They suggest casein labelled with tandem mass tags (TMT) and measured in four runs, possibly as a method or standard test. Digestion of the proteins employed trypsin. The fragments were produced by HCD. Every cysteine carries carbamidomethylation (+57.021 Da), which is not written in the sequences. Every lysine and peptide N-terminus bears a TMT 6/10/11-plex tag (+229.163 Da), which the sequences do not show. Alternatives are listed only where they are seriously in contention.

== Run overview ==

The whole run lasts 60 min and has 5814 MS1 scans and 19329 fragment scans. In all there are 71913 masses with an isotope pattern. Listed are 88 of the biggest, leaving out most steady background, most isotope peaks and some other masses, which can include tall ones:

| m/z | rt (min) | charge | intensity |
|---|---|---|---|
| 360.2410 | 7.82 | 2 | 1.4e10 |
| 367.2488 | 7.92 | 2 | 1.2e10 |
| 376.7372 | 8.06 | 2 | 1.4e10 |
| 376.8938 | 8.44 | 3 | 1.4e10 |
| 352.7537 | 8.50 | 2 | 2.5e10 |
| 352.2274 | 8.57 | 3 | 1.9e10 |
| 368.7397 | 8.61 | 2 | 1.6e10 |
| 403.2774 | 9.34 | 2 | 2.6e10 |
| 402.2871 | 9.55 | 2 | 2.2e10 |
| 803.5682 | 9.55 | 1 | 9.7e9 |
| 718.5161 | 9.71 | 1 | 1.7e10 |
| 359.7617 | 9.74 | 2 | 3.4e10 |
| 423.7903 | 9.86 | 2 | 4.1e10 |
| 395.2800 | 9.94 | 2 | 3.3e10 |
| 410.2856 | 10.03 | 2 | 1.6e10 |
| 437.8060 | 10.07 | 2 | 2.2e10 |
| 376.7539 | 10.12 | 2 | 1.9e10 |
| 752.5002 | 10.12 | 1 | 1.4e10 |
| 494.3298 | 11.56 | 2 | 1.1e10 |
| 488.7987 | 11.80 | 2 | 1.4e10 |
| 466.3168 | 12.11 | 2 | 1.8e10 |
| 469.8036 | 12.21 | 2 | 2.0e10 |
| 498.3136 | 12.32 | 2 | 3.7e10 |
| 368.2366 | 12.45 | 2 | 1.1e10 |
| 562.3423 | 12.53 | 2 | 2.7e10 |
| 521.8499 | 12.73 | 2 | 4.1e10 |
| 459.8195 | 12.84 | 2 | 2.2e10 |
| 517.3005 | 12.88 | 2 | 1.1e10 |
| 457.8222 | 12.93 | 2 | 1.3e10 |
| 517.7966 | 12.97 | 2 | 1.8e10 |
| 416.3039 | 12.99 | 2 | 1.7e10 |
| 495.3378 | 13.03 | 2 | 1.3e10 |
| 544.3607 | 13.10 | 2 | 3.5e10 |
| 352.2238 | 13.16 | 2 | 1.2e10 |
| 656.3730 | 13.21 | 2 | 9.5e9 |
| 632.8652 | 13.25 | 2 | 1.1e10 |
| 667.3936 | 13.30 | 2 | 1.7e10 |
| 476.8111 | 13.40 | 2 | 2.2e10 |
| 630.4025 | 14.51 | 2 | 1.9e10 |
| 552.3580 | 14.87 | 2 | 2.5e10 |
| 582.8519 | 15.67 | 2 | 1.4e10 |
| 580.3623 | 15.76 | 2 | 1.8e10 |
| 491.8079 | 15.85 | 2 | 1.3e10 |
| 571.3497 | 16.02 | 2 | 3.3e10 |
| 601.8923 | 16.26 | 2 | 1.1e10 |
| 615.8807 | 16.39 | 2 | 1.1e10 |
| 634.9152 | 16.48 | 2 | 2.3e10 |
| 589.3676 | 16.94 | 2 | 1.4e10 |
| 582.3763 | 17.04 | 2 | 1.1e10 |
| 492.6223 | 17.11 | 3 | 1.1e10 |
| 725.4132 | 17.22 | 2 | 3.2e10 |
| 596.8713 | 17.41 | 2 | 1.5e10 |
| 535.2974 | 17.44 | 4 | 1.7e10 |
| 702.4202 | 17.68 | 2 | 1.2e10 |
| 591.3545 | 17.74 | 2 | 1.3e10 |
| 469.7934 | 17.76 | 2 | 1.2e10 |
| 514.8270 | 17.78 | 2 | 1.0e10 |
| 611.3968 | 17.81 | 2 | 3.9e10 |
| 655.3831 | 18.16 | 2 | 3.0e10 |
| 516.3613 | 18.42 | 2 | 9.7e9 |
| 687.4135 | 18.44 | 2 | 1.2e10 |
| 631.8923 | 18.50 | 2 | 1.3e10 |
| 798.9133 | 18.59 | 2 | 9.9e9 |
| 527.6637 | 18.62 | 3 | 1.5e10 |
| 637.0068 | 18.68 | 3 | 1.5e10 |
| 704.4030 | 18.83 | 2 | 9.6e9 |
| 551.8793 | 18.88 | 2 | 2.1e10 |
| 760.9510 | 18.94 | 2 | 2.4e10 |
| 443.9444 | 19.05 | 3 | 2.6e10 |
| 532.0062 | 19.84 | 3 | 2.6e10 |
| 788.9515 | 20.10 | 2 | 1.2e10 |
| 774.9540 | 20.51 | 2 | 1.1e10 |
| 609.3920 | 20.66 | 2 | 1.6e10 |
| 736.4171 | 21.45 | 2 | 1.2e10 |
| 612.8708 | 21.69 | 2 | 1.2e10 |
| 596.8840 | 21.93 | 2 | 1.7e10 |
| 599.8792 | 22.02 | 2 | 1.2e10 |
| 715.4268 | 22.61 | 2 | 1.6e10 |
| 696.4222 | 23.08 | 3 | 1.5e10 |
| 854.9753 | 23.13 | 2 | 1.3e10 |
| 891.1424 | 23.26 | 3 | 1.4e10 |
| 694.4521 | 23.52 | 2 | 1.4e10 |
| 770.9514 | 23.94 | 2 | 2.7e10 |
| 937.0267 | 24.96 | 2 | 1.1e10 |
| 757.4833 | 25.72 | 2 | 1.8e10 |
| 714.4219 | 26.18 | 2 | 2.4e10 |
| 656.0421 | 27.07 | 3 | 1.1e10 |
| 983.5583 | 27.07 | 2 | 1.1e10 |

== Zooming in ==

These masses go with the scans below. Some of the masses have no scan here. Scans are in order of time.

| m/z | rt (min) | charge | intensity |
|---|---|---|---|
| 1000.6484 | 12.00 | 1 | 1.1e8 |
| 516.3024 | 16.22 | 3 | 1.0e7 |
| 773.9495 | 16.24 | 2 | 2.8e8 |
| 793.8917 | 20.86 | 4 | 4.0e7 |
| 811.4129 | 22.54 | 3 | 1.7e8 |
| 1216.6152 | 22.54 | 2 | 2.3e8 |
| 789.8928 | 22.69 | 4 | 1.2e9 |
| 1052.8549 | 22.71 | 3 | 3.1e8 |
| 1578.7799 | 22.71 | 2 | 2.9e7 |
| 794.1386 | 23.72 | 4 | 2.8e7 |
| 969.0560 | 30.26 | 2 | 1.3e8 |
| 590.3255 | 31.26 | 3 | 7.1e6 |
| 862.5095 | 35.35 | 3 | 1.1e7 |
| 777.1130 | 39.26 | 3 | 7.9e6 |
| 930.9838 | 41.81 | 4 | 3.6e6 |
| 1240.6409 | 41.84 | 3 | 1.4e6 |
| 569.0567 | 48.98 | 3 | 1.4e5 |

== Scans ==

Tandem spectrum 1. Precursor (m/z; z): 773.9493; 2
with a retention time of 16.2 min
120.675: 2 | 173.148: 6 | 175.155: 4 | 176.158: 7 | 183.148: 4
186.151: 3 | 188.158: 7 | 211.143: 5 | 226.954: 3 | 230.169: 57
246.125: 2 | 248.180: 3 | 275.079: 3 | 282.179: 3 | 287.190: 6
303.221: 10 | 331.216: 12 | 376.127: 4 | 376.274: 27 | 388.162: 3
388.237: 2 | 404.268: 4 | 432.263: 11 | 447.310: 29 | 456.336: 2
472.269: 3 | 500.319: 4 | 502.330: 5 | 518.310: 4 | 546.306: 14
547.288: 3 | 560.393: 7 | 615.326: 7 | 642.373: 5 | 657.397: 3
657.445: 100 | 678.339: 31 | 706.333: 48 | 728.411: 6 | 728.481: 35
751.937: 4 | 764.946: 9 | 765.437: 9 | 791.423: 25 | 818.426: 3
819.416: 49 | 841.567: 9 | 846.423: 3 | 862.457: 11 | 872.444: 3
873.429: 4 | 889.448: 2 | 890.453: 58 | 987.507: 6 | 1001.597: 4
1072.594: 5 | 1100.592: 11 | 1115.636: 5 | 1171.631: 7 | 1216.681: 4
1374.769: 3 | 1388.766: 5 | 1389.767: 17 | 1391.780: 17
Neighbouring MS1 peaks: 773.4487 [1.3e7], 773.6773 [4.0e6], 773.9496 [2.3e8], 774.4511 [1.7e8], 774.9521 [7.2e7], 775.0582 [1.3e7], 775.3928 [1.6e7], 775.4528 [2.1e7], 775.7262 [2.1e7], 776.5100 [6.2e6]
What each peak is:
| m/z | ion |
|---|---|
| 376.27 | y1+ |
| 447.31 | y2+ |
| 560.39 | y3+ |
| 657.45 | y4+ |
| 728.48 | y5+ |
| 841.57 | y6+ |
| 1001.60 | y7+ |
| 1115.64 | y8+ |
| 1216.68 | y9+ |
| 331.22 | b1+ |
| 432.26 | b2+ |
| 546.31 | b3+ |
| 706.33 | b4+ |
| 819.42 | b5+ |
| 890.45 | b6+ |
| 987.51 | b7+ |
| 1100.59 | b8+ |
| 1171.63 | b9+ |
| 872.44 | b6-H2O+ |
| 873.43 | b6-NH3+ |
| 303.22 | a1+ |
| 404.27 | a2+ |
| 518.31 | a3+ |
| 678.34 | a4+ |
| 791.42 | a5+ |
| 862.46 | a6+ |
| 1072.59 | a8+ |
| 764.95 | precursor-H2O++ |
| 765.44 | precursor-NH3++ |
| 183.15 | int PL-CO |
| 211.14 | int PL |
| 275.08 | int NC |
| 282.18 | int LAP |
| 376.13 | int TNC |
| 388.16 | int NCL |
| 230.17 | cleaved tag |
Top hit: TTNCLAPLAK
How sure: 0.99

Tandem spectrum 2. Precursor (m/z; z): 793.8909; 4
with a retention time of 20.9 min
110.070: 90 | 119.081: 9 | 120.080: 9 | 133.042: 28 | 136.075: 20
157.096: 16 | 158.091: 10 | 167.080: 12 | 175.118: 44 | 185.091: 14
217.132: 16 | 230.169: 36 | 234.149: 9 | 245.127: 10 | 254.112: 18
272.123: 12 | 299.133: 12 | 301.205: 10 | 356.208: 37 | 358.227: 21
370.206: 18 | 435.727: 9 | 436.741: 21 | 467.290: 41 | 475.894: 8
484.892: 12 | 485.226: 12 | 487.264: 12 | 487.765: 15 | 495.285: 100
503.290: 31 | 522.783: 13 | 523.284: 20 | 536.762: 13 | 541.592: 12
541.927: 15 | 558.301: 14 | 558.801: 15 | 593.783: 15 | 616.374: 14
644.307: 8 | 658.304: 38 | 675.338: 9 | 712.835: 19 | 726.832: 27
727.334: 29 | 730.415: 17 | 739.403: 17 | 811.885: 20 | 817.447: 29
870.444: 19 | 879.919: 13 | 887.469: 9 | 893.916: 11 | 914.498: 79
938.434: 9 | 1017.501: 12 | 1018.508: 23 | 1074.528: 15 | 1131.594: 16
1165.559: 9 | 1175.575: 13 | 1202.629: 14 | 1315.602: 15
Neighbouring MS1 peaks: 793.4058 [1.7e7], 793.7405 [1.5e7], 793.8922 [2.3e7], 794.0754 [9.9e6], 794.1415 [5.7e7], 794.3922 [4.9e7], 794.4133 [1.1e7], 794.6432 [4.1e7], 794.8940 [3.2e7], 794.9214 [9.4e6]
What each peak is:
| m/z | ion |
|---|---|
| 175.12 | y1+ |
| 503.29 | y5+ |
| 616.37 | y6+ |
| 730.42 | y7+ |
| 817.45 | y8+ |
| 914.50 | y9+ |
| 1074.53 | y10+ |
| 1175.58 | y11+ |
| 301.21 | b1+ |
| 358.23 | b2+ |
| 495.29 | b3+ |
| 739.40 | b5+ |
| 370.21 | b5++ |
| 536.76 | b7++ |
| 593.78 | b8++ |
| 1315.60 | b9+ |
| 658.30 | b9++ |
| 726.83 | b10++ |
| 484.89 | b10+++ |
| 811.89 | b12++ |
| 541.59 | b12+++ |
| 158.09 | y1-NH3+ |
| 467.29 | a3+ |
| 157.10 | int PS-CO |
| 167.08 | int PS-H2O |
| 185.09 | int PS |
| 217.13 | int PF-CO |
| 245.13 | int PF |
| 299.13 | int PSN |
| 110.07 | imm. H |
| 120.08 | imm. F |
| 133.04 | imm. C(cam) |
| 136.08 | imm. Y |
| 230.17 | cleaved tag |
| 485.23 | b10+++ M+1 |
| 541.93 | b12+++ M+1 |
| 727.33 | b10++ M+1 |
Top hit: AGHPFM[+15.9949]WNEHLGYVLTCPSNLGTGLR
How sure: 0.55
Runners-up: AGHPFMW[+15.9949]NEHLGYVLTCPSNLGTGLR (0.40)
The peaks do not settle the modification site.

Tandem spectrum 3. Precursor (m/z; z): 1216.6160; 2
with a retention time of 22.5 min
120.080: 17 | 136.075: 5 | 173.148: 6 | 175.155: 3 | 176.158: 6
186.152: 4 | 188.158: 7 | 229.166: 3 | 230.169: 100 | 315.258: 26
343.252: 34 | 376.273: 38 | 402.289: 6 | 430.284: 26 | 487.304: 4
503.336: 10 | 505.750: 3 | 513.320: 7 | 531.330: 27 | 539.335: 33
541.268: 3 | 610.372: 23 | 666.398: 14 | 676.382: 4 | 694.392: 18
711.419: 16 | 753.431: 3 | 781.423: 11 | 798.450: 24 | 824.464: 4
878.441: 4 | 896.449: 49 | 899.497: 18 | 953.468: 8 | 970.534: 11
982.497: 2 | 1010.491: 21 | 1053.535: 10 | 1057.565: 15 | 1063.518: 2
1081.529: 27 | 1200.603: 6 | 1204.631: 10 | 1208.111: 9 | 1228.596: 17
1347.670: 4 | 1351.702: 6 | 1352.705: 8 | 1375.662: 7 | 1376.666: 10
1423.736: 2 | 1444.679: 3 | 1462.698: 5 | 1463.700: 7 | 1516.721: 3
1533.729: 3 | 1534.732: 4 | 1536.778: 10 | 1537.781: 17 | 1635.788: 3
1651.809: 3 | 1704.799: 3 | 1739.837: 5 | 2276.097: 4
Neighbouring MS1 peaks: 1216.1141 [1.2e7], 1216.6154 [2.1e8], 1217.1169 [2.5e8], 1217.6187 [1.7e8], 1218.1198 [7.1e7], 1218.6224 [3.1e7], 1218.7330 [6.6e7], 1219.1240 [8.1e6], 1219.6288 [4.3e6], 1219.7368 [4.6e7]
What each peak is:
| m/z | ion |
|---|---|
| 376.27 | y1+ |
| 539.34 | y2+ |
| 610.37 | y3+ |
| 711.42 | y4+ |
| 798.45 | y5+ |
| 899.50 | y6+ |
| 970.53 | y7+ |
| 1057.57 | y8+ |
| 1204.63 | y9+ |
| 1351.70 | y10+ |
| 1536.78 | y13+ |
| 1651.81 | y14+ |
| 343.25 | b1+ |
| 430.28 | b2+ |
| 531.33 | b3+ |
| 694.39 | b4+ |
| 781.42 | b5+ |
| 896.45 | b6+ |
| 953.47 | b7+ |
| 1010.49 | b8+ |
| 1081.53 | b9+ |
| 1228.60 | b10+ |
| 1375.66 | b11+ |
| 1462.70 | b12+ |
| 1533.73 | b13+ |
| 513.32 | b3-H2O+ |
| 676.38 | b4-H2O+ |
| 878.44 | b6-H2O+ |
| 1063.52 | b9-H2O+ |
| 1444.68 | b12-H2O+ |
| 315.26 | a1+ |
| 402.29 | a2+ |
| 503.34 | a3+ |
| 666.40 | a4+ |
| 753.43 | a5+ |
| 982.50 | a8+ |
| 1053.54 | a9+ |
| 1200.60 | a10+ |
| 1347.67 | a11+ |
| 1208.11 | precursor-NH3++ |
| 120.08 | imm. F |
| 136.08 | imm. Y |
| 230.17 | cleaved tag |
| 1352.71 | y10+ M+1 |
| 1376.67 | b11+ M+1 |
| 1463.70 | b12+ M+1 |
| 1534.73 | b13+ M+1 |
| 1537.78 | y13+ M+1 |
Top hit: LSTYSDGGAFFSATSTAYK
How sure: 0.99

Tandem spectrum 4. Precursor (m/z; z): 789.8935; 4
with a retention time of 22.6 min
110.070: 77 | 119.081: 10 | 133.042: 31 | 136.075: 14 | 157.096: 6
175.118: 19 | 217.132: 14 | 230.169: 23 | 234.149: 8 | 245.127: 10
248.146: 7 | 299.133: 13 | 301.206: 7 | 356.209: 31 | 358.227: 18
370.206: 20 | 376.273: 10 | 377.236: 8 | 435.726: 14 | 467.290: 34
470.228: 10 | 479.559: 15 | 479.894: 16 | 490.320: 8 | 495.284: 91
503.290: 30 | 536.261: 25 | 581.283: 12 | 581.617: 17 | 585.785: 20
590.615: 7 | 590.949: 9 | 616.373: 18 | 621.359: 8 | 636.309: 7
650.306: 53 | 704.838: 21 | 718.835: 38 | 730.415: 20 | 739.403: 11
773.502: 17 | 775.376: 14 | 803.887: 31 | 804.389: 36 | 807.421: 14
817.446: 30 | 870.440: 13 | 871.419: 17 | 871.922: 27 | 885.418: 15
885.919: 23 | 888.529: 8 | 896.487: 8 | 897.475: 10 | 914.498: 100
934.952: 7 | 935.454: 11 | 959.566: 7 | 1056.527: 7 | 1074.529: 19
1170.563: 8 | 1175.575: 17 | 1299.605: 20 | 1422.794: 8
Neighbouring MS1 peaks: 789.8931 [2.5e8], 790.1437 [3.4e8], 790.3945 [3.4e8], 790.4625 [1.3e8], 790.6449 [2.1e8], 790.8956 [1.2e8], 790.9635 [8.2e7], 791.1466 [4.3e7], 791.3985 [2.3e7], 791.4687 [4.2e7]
What each peak is:
| m/z | ion |
|---|---|
| 175.12 | y1+ |
| 503.29 | y5+ |
| 616.37 | y6+ |
| 730.42 | y7+ |
| 817.45 | y8+ |
| 914.50 | y9+ |
| 1074.53 | y10+ |
| 1175.58 | y11+ |
| 301.21 | b1+ |
| 358.23 | b2+ |
| 495.28 | b3+ |
| 248.15 | b3++ |
| 739.40 | b5+ |
| 370.21 | b5++ |
| 870.44 | b6+ |
| 435.73 | b6++ |
| 1056.53 | b7+ |
| 1170.56 | b8+ |
| 585.79 | b8++ |
| 1299.61 | b9+ |
| 650.31 | b9++ |
| 718.84 | b10++ |
| 479.56 | b10+++ |
| 775.38 | b11++ |
| 803.89 | b12++ |
| 536.26 | b12+++ |
| 885.42 | b13++ |
| 590.62 | b13+++ |
| 934.95 | b14++ |
| 896.49 | y9-H2O+ |
| 897.48 | y9-NH3+ |
| 467.29 | a3+ |
| 217.13 | int PF-CO |
| 245.13 | int PF |
| 299.13 | int PSN |
| 110.07 | imm. H |
| 133.04 | imm. C(cam) |
| 136.08 | imm. Y |
| 230.17 | cleaved tag |
| 479.89 | b10+++ M+1 |
| 590.95 | b13+++ M+1 |
| 804.39 | b12++ M+1 |
| 885.92 | b13++ M+1 |
| 935.45 | b14++ M+1 |
Top hit: AGHPFMWNEHLGYVLTCPSNLGTGLR
How sure: 0.99

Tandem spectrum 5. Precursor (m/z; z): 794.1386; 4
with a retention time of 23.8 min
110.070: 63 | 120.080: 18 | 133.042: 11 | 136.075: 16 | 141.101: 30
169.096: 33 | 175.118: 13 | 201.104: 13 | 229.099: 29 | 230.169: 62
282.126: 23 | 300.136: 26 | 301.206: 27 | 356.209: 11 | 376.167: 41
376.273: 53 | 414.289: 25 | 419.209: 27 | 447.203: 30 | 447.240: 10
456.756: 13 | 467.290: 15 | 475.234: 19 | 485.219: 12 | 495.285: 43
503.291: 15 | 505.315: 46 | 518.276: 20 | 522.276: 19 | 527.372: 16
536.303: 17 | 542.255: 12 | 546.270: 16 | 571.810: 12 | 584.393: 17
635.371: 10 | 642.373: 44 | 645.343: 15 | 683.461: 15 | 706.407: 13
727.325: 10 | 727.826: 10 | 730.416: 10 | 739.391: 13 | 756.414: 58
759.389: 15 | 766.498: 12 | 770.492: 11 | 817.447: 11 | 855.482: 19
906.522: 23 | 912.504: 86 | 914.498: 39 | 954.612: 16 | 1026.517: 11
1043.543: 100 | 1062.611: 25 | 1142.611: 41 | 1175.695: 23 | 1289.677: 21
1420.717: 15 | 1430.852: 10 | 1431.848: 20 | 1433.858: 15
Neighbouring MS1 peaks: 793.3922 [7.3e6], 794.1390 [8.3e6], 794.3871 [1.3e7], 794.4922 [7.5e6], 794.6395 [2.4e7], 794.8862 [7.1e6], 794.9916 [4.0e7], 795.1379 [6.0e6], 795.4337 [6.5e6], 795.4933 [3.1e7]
Compared with scan 4, the neutral mass is about 16.98 Da heavier. Shared peaks include that scan's b1+, b3+, y1+, y5+, y7+, y8+ and y9+. Moved by the same mass, divided by the ion's charge: scan 4's b10++ to 727.33, b10+++ to 485.22.
What each peak is:
| m/z | ion |
|---|---|
| 175.12 | y1+ |
| 503.29 | y5+ |
| 730.42 | y7+ |
| 817.45 | y8+ |
| 914.50 | y9+ |
| 301.21 | b1+ |
| 495.29 | b3+ |
| 727.33 | b10++ |
| 485.22 | b10+++ |
| 467.29 | a3+ |
| 110.07 | imm. H |
| 120.08 | imm. F |
| 133.04 | imm. C(cam) |
| 136.08 | imm. Y |
| 230.17 | cleaved tag |
| 727.83 | b10++ M+1 |
Top hit: AGHPFM[+15.9949]WN[+0.9840]EHLGYVLTCPSNLGTGLR
How sure: 0.65
Runners-up: AGHPFMW[+15.9949]N[+0.9840]EHLGYVLTCPSNLGTGLR (0.10); AGHPFMWN[+0.9840]EH[+15.9949]LGYVLTCPSNLGTGLR (0.10); something unlisted (0.15)
The peaks do not settle the modification site.

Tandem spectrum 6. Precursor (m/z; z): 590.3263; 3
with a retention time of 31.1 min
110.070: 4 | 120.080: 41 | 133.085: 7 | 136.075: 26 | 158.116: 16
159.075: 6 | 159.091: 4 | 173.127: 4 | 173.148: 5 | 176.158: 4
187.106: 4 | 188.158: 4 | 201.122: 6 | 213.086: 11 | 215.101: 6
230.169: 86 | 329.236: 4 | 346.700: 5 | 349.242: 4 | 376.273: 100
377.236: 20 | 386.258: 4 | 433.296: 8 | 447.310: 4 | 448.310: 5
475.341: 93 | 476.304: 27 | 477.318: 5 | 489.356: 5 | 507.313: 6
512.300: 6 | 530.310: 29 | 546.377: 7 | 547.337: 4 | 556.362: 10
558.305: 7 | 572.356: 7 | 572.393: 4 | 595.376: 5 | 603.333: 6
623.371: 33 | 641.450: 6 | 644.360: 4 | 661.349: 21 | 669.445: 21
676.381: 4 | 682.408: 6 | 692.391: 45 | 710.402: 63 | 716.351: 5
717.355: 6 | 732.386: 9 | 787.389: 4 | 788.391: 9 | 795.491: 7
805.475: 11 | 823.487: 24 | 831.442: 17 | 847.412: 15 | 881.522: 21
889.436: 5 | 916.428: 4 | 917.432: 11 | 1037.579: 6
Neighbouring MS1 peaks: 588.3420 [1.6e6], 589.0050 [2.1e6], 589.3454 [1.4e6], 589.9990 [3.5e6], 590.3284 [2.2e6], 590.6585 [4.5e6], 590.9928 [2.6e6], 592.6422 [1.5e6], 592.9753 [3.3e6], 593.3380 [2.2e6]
What each peak is:
| m/z | ion |
|---|---|
| 376.27 | y1+ |
| 507.31 | y2+ |
| 692.39 | y4+ |
| 346.70 | y4++ |
| 603.33 | b3+ |
| 831.44 | b5+ |
| 120.08 | imm. F |
| 230.17 | cleaved tag |
Top hit: EMLLDFVNAMK
How sure: 0.95

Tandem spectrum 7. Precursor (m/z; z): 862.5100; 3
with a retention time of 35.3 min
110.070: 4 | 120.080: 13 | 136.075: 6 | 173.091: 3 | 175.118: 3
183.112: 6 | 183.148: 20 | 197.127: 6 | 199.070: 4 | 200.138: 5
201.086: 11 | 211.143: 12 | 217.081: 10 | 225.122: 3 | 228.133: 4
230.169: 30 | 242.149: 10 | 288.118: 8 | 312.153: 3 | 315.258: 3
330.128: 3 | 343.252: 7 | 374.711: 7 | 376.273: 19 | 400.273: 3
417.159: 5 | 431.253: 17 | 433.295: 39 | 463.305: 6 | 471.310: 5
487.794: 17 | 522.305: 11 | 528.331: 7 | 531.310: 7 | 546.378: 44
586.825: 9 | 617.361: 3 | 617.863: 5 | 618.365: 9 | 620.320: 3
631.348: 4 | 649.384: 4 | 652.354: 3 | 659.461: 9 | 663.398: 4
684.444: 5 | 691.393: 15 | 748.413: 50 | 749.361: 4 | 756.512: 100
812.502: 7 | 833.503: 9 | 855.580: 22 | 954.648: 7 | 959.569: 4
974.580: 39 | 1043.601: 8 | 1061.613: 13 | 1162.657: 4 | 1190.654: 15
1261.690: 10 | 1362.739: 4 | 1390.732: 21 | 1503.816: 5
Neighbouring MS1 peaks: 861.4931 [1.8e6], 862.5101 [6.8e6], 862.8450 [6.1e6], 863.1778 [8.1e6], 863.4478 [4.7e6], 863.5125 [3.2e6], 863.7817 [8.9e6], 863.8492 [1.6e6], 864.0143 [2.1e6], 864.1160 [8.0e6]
What each peak is:
| m/z | ion |
|---|---|
| 376.27 | y1+ |
| 433.30 | y2+ |
| 546.38 | y3+ |
| 659.46 | y4+ |
| 756.51 | y5+ |
| 855.58 | y6+ |
| 954.65 | y7+ |
| 343.25 | b1+ |
| 400.27 | b2+ |
| 471.31 | b3+ |
| 528.33 | b4+ |
| 691.39 | b5+ |
| 748.41 | b6+ |
| 974.58 | b8+ |
| 1061.61 | b9+ |
| 1190.65 | b10+ |
| 1261.69 | b11+ |
| 1390.73 | b12+ |
| 1503.82 | b13+ |
| 1043.60 | b9-H2O+ |
| 315.26 | a1+ |
| 663.40 | a5+ |
| 1162.66 | a10+ |
| 1362.74 | a12+ |
| 173.09 | int EA-CO |
| 183.15 | int PI-CO |
| 197.13 | int VP |
| 199.07 | int SE-H2O |
| 200.14 | int QV-CO |
| 201.09 | int EA |
| 211.14 | int PI |
| 217.08 | int SE |
| 228.13 | int QV |
| 242.15 | int LQ |
| 288.12 | int SEA |
| 330.13 | int EAE |
| 417.16 | int SEAE |
| 136.08 | imm. Y |
| 230.17 | cleaved tag |
Top hit: LGAGYGLLSEAELQVVPIIGK
How sure: 0.99

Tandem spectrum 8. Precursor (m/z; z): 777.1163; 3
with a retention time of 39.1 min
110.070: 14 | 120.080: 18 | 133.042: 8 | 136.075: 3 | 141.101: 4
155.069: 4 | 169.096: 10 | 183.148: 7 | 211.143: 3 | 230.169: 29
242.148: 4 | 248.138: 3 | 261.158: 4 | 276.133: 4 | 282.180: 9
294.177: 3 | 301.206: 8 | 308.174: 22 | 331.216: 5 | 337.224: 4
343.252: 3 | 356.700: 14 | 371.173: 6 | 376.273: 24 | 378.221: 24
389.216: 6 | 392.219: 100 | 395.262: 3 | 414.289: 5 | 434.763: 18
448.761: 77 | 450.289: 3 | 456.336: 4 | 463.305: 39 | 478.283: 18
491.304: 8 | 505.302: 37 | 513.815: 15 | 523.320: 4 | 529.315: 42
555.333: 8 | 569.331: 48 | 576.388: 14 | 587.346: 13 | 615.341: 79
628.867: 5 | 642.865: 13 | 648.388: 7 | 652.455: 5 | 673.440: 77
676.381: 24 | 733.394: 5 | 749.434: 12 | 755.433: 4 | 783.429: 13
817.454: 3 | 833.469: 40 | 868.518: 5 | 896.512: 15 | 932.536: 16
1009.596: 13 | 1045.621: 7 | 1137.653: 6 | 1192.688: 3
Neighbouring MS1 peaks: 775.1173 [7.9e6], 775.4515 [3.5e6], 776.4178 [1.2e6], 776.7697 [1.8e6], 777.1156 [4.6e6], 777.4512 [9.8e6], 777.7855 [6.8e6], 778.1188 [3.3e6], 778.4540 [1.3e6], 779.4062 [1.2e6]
What each peak is:
| m/z | ion |
|---|---|
| 376.27 | y1+ |
| 463.31 | y2+ |
| 576.39 | y3+ |
| 673.44 | y4+ |
| 337.22 | y4++ |
| 833.47 | y5+ |
| 932.54 | y6+ |
| 1045.62 | y7+ |
| 1192.69 | y8+ |
| 331.22 | b1+ |
| 478.28 | b2+ |
| 615.34 | b3+ |
| 308.17 | b3++ |
| 356.70 | b4++ |
| 783.43 | b5+ |
| 392.22 | b5++ |
| 896.51 | b6+ |
| 448.76 | b6++ |
| 1009.60 | b7+ |
| 505.30 | b7++ |
| 1137.65 | b8+ |
| 569.33 | b8++ |
| 642.87 | b9++ |
| 450.29 | a2+ |
| 587.35 | a3+ |
| 755.43 | a5+ |
| 868.52 | a6+ |
| 141.10 | int PA-CO |
| 169.10 | int PA |
| 183.15 | int PL-CO |
| 211.14 | int PL |
| 242.15 | int LQ |
| 248.14 | int QF-CO |
| 261.16 | int FL |
| 276.13 | int QF |
| 282.18 | int PAL |
| 371.17 | int CPL |
| 389.22 | int LQF |
| 395.26 | int PALL |
| 523.32 | int PALLQ |
| 110.07 | imm. H |
| 120.08 | imm. F |
| 133.04 | imm. C(cam) |
| 230.17 | cleaved tag |
Top hit: TFHPALLQFLVCPLSK
How sure: 0.99

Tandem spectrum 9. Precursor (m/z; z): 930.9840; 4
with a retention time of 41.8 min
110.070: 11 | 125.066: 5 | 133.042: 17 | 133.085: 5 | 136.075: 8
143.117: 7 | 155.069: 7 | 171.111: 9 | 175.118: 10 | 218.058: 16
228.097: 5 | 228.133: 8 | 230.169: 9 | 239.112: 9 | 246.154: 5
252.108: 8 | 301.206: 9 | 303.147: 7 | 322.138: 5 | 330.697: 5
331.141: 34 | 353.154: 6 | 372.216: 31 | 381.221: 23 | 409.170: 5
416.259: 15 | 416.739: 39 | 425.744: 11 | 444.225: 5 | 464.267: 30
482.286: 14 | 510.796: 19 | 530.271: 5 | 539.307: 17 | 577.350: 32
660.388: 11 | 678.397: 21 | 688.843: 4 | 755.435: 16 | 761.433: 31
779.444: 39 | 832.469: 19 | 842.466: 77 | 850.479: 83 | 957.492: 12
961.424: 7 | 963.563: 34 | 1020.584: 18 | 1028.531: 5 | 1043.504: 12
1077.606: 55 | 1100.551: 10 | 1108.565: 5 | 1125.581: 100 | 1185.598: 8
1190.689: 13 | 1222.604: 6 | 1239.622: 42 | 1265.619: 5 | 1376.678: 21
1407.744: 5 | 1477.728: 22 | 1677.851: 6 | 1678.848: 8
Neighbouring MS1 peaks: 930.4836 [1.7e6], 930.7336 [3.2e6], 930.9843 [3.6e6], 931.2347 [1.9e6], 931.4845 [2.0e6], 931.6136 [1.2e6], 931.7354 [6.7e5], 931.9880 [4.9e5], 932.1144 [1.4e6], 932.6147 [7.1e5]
What each peak is:
| m/z | ion |
|---|---|
| 175.12 | y1+ |
| 246.15 | y2+ |
| 416.26 | y4+ |
| 755.44 | y7+ |
| 842.47 | y8+ |
| 957.49 | y9+ |
| 1028.53 | y10+ |
| 1125.58 | y11+ |
| 1239.62 | y12+ |
| 1376.68 | y13+ |
| 688.84 | y13++ |
| 1477.73 | y14+ |
| 1677.85 | y16+ |
| 1043.50 | y20++ |
| 301.21 | b1+ |
| 464.27 | b2+ |
| 577.35 | b3+ |
| 678.40 | b4+ |
| 779.44 | b5+ |
| 850.48 | b6+ |
| 963.56 | b7+ |
| 1020.58 | b8+ |
| 1077.61 | b9+ |
| 1190.69 | b10+ |
| 1407.74 | b12+ |
| 1222.60 | y12-NH3+ |
| 660.39 | b4-H2O+ |
| 761.43 | b5-H2O+ |
| 832.47 | b6-H2O+ |
| 1678.85 | b31-H2O++ |
| 143.12 | int LG-CO |
| 171.11 | int LG |
| 218.06 | int CG |
| 228.13 | int LGG |
| 239.11 | int TH |
| 252.11 | int HN |
| 322.14 | int SAY |
| 331.14 | int GLC |
| 353.15 | int THN |
| 409.17 | int SSAY |
| 444.23 | int LCGL |
| 110.07 | imm. H |
| 133.04 | imm. C(cam) |
| 136.08 | imm. Y |
| 230.17 | cleaved tag |
Top hit: AYITTALGGLCGLISSAYSITHNPADSPLEAVAR isolated at M+2
How sure: 0.99

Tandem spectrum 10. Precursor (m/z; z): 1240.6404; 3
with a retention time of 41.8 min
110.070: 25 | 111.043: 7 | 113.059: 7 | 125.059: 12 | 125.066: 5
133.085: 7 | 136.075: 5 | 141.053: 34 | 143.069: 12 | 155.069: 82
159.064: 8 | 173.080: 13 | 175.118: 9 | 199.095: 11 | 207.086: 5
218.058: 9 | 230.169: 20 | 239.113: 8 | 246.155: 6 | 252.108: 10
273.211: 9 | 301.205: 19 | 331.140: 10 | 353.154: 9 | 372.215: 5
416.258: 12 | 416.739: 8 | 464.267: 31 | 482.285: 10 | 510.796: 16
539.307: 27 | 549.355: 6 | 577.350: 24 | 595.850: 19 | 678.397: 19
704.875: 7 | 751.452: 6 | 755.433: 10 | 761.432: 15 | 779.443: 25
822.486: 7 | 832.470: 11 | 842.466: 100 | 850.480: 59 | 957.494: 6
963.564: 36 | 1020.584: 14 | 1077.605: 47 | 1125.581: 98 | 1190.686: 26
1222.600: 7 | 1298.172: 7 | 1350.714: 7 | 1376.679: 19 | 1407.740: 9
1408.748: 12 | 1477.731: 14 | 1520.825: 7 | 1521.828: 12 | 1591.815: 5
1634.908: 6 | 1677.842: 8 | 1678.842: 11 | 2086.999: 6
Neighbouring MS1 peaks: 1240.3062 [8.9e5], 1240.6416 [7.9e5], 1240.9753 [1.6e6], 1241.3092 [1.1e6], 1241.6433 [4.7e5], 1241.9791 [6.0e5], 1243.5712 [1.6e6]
What each peak is:
| m/z | ion |
|---|---|
| 175.12 | y1+ |
| 246.16 | y2+ |
| 416.26 | y4+ |
| 755.43 | y7+ |
| 842.47 | y8+ |
| 957.49 | y9+ |
| 1125.58 | y11+ |
| 1376.68 | y13+ |
| 1477.73 | y14+ |
| 1677.84 | y16+ |
| 301.21 | b1+ |
| 464.27 | b2+ |
| 577.35 | b3+ |
| 678.40 | b4+ |
| 779.44 | b5+ |
| 850.48 | b6+ |
| 963.56 | b7+ |
| 1020.58 | b8+ |
| 1077.61 | b9+ |
| 1190.69 | b10+ |
| 1350.71 | b11+ |
| 1407.74 | b12+ |
| 1520.83 | b13+ |
| 1222.60 | y12-NH3+ |
| 761.43 | b5-H2O+ |
| 832.47 | b6-H2O+ |
| 1678.84 | b31-H2O++ |
| 273.21 | a1+ |
| 549.36 | a3+ |
| 751.45 | a5+ |
| 822.49 | a6+ |
| 218.06 | int CG |
| 239.11 | int TH |
| 252.11 | int HN |
| 331.14 | int GLC |
| 353.15 | int THN |
| 110.07 | imm. H |
| 136.08 | imm. Y |
| 230.17 | cleaved tag |
| 1408.75 | b12+ M+1 |
| 1521.83 | b13+ M+1 |
Top hit: AYITTALGGLCGLISSAYSITHNPADSPLEAVAR isolated at M+1
How sure: 0.99

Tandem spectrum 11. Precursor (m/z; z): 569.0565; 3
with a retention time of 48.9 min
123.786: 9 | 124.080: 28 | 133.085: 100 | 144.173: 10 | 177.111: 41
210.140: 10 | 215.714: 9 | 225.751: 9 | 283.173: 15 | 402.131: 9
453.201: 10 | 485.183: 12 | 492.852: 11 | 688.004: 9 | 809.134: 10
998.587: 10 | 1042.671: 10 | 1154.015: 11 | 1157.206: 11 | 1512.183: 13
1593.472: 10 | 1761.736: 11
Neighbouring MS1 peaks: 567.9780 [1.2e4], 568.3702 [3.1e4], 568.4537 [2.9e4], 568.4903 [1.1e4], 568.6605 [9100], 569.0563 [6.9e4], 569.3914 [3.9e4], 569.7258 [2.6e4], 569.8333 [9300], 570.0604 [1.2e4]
What each peak is: none made
Top hit: unassigned

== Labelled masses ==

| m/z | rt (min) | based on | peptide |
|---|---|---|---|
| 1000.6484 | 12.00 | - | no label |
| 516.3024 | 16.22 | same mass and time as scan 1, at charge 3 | TTNCLAPLAK |
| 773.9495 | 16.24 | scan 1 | TTNCLAPLAK |
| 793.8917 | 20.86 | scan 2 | AGHPFM[+15.9949]WNEHLGYVLTCPSNLGTGLR (site uncertain) |
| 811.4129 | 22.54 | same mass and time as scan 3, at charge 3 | LSTYSDGGAFFSATSTAYK |
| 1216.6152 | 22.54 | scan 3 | LSTYSDGGAFFSATSTAYK |
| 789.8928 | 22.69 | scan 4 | AGHPFMWNEHLGYVLTCPSNLGTGLR |
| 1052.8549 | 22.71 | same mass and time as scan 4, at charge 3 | AGHPFMWNEHLGYVLTCPSNLGTGLR |
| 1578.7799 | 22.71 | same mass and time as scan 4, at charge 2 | AGHPFMWNEHLGYVLTCPSNLGTGLR |
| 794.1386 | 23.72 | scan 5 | AGHPFM[+15.9949]WN[+0.9840]EHLGYVLTCPSNLGTGLR (uncertain) |
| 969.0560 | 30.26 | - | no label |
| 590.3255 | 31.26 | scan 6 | EMLLDFVNAMK |
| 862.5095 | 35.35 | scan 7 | LGAGYGLLSEAELQVVPIIGK |
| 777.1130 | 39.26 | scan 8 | TFHPALLQFLVCPLSK |
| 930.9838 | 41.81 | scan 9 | AYITTALGGLCGLISSAYSITHNPADSPLEAVAR isolated at M+2 |
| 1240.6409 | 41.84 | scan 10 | AYITTALGGLCGLISSAYSITHNPADSPLEAVAR isolated at M+1 |
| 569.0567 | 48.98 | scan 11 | no label |